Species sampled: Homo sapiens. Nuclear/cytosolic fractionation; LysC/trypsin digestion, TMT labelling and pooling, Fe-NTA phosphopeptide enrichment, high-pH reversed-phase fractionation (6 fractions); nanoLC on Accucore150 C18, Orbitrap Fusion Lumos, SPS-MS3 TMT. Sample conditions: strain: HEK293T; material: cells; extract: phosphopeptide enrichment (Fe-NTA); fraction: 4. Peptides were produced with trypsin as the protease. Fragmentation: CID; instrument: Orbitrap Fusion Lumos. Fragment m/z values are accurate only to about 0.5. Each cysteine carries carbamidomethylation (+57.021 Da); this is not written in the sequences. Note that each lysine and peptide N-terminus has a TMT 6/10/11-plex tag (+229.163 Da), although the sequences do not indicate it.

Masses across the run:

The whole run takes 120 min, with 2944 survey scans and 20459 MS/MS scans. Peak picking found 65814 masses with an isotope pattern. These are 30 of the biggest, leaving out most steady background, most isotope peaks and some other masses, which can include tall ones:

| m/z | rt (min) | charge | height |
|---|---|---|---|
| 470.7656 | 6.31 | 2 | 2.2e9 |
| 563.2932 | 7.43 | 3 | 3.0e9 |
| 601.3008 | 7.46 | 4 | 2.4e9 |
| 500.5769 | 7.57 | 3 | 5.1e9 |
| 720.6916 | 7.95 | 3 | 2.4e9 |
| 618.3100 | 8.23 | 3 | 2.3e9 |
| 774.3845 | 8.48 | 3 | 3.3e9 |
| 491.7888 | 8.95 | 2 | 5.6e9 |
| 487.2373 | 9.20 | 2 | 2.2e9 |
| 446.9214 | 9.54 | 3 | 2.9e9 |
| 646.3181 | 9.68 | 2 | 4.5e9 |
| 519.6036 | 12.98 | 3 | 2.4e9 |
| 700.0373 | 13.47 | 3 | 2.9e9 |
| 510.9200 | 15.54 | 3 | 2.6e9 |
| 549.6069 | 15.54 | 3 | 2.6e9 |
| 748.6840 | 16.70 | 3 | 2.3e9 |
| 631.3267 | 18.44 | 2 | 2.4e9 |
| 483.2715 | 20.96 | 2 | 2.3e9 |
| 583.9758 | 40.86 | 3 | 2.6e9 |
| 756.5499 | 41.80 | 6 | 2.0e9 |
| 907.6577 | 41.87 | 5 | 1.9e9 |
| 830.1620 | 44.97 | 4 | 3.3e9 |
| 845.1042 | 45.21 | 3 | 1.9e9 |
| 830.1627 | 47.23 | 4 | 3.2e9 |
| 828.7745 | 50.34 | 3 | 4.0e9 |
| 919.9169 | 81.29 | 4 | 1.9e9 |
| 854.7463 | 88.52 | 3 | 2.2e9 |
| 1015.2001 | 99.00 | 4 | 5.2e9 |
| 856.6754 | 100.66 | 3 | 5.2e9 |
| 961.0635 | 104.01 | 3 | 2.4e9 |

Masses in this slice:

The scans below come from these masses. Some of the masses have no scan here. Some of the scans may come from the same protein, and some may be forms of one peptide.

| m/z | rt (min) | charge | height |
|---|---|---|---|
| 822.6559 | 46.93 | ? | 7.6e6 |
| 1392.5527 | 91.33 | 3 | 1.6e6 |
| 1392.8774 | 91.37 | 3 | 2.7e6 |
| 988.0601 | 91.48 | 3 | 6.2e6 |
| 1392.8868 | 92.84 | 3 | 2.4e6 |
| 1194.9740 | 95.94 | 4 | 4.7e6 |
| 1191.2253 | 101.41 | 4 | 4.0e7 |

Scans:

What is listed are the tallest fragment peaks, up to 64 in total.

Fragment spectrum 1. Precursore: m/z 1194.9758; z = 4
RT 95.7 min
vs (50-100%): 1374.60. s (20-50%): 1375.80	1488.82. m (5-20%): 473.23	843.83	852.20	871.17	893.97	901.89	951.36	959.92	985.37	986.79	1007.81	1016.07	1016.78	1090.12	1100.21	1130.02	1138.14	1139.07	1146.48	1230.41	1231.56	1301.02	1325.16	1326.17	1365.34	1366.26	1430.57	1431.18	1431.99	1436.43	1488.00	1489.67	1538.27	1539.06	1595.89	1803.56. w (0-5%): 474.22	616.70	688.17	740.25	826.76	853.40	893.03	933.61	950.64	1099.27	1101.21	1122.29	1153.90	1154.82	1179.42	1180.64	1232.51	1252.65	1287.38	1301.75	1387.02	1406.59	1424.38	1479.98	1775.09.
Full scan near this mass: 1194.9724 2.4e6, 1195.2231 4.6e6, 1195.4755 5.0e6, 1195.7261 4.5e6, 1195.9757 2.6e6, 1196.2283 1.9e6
Proposed sequence: FSEM[Oxidation]MNNMGGDEDVDLPEVDGADDDS[Phospho]QDSDDEKM[Oxidation]PDLE
Chance of being right: 55%
Close rivals: FSEM[Oxidation]MNNMGGDEDVDLPEVDGADDDSQDS[Phospho]DDEKM[Oxidation]PDLE (confidence 20%); FSEMM[Oxidation]NNMGGDEDVDLPEVDGADDDS[Phospho]QDSDDEKM[Oxidation]PDLE (confidence 10%)
Protein: Prostaglandin E synthase 3 (PTGES3, Q15185)
Annotation (top candidate):
mz,ion
473.23,y4
740.25,b4
901.89,b14++
985.37,b6
1090.12,y16++
1153.90,y18++
1230.41,b8
1287.38,b9
1325.16,y22-H3PO4++
1365.34,y22-H2O++ or y22-NH3++
1430.57,y23++
1488.00,y24++

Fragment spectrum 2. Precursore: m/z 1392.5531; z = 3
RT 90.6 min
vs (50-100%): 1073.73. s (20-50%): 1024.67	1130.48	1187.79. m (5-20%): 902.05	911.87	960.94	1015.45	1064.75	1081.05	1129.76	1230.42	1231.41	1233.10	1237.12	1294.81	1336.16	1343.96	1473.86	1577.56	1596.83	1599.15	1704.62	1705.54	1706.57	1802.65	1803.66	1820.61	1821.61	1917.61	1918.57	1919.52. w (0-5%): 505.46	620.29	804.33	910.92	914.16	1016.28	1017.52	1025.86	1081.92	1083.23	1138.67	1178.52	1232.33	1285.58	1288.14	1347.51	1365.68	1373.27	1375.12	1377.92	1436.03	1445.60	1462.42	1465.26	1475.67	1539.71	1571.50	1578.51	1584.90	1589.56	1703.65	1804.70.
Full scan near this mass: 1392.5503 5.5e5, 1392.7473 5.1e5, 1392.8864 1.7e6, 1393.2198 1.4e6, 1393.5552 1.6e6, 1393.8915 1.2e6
Proposed sequence: FSEMMNNM[Oxidation]GGDEDVDLPEVDGADDDSQDS[Phospho]DDEK
Chance of being right: 35%
Close rivals: FSEMM[Oxidation]NNMGGDEDVDLPEVDGADDDSQDS[Phospho]DDEK (confidence 30%); FSEM[Oxidation]MNNMGGDEDVDLPEVDGADDDSQDS[Phospho]DDEK (confidence 30%)
Protein: Prostaglandin E synthase 3 (PTGES3, Q15185)
Annotation (top candidate):
mz,ion
620.29,y3
910.92,y14++
1024.67,y16++ or y17-H3PO4++
1073.73,y17++
1081.05,y18-H3PO4++
1129.76,y18++
1187.79,y19++
1230.42,b8
1237.12,y20++
1285.58,y21-H2O++
1347.51,y9
1436.03,y24-H2O++
1462.42,y10
1473.86,y25++
1577.56,y11
1578.51,y11 isotope
1703.65,b13
1802.65,b14
1803.66,b14 isotope
1820.61,y14
1917.61,b15
1918.57,b15 isotope

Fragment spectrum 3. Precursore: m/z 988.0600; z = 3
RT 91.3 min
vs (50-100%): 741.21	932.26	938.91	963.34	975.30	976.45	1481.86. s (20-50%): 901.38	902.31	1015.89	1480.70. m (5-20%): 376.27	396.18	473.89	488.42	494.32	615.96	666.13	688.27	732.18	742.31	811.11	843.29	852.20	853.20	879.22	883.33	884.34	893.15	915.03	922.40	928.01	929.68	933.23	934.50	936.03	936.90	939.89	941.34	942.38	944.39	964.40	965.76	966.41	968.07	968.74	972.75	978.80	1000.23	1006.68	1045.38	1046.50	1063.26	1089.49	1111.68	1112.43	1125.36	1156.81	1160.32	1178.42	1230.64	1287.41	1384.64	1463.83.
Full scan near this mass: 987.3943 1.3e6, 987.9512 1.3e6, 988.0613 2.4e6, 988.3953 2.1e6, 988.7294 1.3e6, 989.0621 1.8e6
Proposed sequence: FSEMM[Oxidation]NNMGGDEDVDLPEVDGADDD
Chance of being right: 30%
Close rivals: FSEM[Oxidation]MNNMGGDEDVDLPEVDGADDD (confidence 25%); FSEMMNNM[Oxidation]GGDEDVDLPEVDGADDD (confidence 5%); another sequence or form (confidence 40%)
Protein: Prostaglandin E synthase 3 (PTGES3, Q15185), if the peptide is right
Annotation (top candidate):
mz,ion
615.96,b8++
688.27,y7-H2O
843.29,b13-H2O++ or a5
852.20,b13++
902.31,b14++
932.26,y9
933.23,y9 isotope
1015.89,b16++
1045.38,y10
1046.50,y10 isotope
1160.32,y11
1178.42,b19++
1230.64,b8
1287.41,b9

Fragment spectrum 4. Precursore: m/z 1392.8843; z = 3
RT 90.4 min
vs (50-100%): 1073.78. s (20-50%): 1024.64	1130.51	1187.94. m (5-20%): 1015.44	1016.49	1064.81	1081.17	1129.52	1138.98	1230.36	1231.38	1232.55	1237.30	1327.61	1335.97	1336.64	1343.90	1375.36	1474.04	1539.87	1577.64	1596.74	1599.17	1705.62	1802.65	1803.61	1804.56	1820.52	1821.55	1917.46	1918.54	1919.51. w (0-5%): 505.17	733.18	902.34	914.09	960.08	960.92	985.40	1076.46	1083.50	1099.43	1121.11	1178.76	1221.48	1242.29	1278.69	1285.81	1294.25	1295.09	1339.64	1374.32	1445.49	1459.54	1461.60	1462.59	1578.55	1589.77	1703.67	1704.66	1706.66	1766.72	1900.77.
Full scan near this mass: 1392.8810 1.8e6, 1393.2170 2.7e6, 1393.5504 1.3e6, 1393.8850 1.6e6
Proposed sequence: FSEM[Oxidation]MNNMGGDEDVDLPEVDGADDDSQDS[Phospho]DDEK selected as M+1
Chance of being right: 45%
Close rivals: FSEMM[Oxidation]NNMGGDEDVDLPEVDGADDDSQDS[Phospho]DDEK selected as M+1 (confidence 35%); FSEMMNNM[Oxidation]GGDEDVDLPEVDGADDDSQDS[Phospho]DDEK selected as M+1 (confidence 5%); FSEM[Oxidation]MNNMGGDEDVDLPEVDGADDDS[Phospho]QDSDDEK selected as M+1 (confidence 5%)
Protein: Prostaglandin E synthase 3 (PTGES3, Q15185)
Annotation (top candidate):
mz,ion
505.17,y2
902.34,y5
985.40,b6
1024.64,y16++ or y17-H3PO4++
1073.78,y17++
1099.43,b7
1187.94,y20-H3PO4++ or y19++
1230.36,b8
1231.38,b8 isotope
1459.54,b11
1474.04,y25++
1703.67,b13
1704.66,b13 isotope
1705.62,y13
1706.66,y13 isotope
1802.65,b14
1803.61,b14 isotope
1820.52,y14

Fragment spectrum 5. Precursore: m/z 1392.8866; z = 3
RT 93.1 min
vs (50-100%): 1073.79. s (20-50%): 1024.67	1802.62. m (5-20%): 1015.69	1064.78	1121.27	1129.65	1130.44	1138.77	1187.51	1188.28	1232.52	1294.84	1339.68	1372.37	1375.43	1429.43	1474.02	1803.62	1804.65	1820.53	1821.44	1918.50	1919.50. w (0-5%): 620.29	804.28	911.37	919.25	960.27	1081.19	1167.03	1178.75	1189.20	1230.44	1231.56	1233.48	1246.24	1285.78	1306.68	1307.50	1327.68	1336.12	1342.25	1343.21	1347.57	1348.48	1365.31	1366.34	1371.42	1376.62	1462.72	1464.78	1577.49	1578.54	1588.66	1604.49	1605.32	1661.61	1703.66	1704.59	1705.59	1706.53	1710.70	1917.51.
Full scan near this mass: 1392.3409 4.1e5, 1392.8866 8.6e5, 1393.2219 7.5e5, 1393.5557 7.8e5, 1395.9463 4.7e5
Proposed sequence: FSEMM[Oxidation]NNMGGDEDVDLPEVDGADDDSQDS[Phospho]DDEK selected as M+1
Chance of being right: 30%
Close rivals: FSEM[Oxidation]MNNMGGDEDVDLPEVDGADDDSQDS[Phospho]DDEK selected as M+1 (confidence 30%); FSEMMNNM[Oxidation]GGDEDVDLPEVDGADDDSQDS[Phospho]DDEK selected as M+1 (confidence 25%); FSEMMNNM[Oxidation]GGDEDVDLPEVDGADDDS[Phospho]QDSDDEK selected as M+1 (confidence 5%)
Protein: Prostaglandin E synthase 3 (PTGES3, Q15185)
Annotation (top candidate):
mz,ion
620.29,y3
919.25,y6-H3PO4
1024.67,y16++
1073.79,y17++
1130.44,y18++
1138.77,y19-H3PO4++
1187.51,y19++
1230.44,b8
1232.52,y8
1233.48,y8 isotope
1347.57,y9
1577.49,y11
1578.54,y11 isotope
1588.66,b12
1703.66,b13
1704.59,b13 isotope
1802.62,b14
1803.62,b14 isotope
1820.53,y14
1821.44,y14 isotope

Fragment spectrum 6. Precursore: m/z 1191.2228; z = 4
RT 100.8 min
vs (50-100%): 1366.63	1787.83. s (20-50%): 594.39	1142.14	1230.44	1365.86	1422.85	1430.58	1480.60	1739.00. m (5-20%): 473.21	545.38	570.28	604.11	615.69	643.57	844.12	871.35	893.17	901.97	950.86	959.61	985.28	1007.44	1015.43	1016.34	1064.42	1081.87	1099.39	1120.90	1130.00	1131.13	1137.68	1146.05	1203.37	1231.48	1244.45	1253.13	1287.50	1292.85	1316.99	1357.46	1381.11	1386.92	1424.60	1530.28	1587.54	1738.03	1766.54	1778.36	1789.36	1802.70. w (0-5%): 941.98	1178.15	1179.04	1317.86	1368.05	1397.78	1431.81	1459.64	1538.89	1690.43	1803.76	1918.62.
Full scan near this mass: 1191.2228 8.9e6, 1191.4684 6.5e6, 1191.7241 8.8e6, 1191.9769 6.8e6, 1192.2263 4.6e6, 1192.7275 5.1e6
Proposed sequence: FSEM[Oxidation]MNNMGGDEDVDLPEVDGADDDSQDS[Phospho]DDEKMPDLE selected as M+1
Chance of being right: 40%
Close rivals: FSEM[Oxidation]MNNMGGDEDVDLPEVDGADDDS[Phospho]QDSDDEKMPDLE selected as M+1 (confidence 30%); FSEMM[Oxidation]NNMGGDEDVDLPEVDGADDDSQDS[Phospho]DDEKMPDLE selected as M+1 (confidence 25%)
Protein: Prostaglandin E synthase 3 (PTGES3, Q15185)
Annotation (top candidate):
mz,ion
473.21,y4
604.11,y5
871.35,b5
901.97,b14++
959.61,b15++
985.28,b6
1064.42,b17++
1081.87,y16++
1099.39,b7
1146.05,y18++
1203.37,y19++
1230.44,b8
1231.48,b8 isotope
1244.45,y20-NH3++ or y20-H2O++
1253.13,y20++
1287.50,b9
1316.99,y22-H3PO4++
1365.86,y22++
1422.85,y23++
1459.64,b11
1587.54,y26++
1738.03,y29++
1766.54,y30++
1802.70,b14
1803.76,b14 isotope

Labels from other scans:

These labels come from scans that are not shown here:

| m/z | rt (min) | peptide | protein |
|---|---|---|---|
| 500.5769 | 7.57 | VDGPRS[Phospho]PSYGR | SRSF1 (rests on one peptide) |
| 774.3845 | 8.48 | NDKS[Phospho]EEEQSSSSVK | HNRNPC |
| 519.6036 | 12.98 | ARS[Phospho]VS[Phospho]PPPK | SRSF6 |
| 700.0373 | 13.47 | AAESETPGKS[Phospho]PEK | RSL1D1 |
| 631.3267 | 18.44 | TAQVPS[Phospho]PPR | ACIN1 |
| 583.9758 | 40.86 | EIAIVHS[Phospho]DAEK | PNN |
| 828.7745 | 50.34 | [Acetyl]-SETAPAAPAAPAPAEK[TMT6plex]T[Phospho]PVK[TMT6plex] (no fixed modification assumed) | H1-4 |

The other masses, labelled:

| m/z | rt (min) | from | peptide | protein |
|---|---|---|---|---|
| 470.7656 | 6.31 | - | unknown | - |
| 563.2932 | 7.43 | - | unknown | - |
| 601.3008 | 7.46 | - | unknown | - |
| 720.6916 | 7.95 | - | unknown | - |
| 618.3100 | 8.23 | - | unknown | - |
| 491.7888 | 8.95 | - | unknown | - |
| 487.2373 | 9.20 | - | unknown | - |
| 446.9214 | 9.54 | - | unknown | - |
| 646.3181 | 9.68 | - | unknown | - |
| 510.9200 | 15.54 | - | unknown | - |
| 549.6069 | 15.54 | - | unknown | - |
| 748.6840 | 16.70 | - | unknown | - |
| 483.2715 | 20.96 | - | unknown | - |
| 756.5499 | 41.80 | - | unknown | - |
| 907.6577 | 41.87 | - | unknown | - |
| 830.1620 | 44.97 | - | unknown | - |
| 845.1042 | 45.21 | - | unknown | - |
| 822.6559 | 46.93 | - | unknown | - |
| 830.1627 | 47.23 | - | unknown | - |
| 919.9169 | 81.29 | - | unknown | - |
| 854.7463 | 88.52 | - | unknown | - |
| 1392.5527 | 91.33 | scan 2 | FSEMMNNM[Oxidation]GGDEDVDLPEVDGADDDSQDS[Phospho]DDEK (site uncertain) | PTGES3 |
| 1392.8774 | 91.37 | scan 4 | FSEM[Oxidation]MNNMGGDEDVDLPEVDGADDDSQDS[Phospho]DDEK selected as M+1 (site uncertain) | PTGES3 |
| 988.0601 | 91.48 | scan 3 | FSEMM[Oxidation]NNMGGDEDVDLPEVDGADDD (only a guess) | PTGES3, if the peptide is right |
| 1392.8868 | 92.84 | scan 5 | FSEMM[Oxidation]NNMGGDEDVDLPEVDGADDDSQDS[Phospho]DDEK selected as M+1 (site uncertain) | PTGES3 |
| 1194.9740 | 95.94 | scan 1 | FSEM[Oxidation]MNNMGGDEDVDLPEVDGADDDS[Phospho]QDSDDEKM[Oxidation]PDLE (site uncertain) | PTGES3 |
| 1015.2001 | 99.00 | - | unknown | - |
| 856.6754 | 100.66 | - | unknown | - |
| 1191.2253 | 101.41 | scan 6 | FSEM[Oxidation]MNNMGGDEDVDLPEVDGADDDSQDS[Phospho]DDEKMPDLE selected as M+1 (site uncertain) | PTGES3 |
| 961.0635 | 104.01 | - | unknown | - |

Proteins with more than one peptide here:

- Scans 1, 2, 4, 5 and 6: 2 peptides of Prostaglandin E synthase 3 (PTGES3, Q15185). These scans cover residues 123-160 of its 160 residues. Scan 3 may belong here too.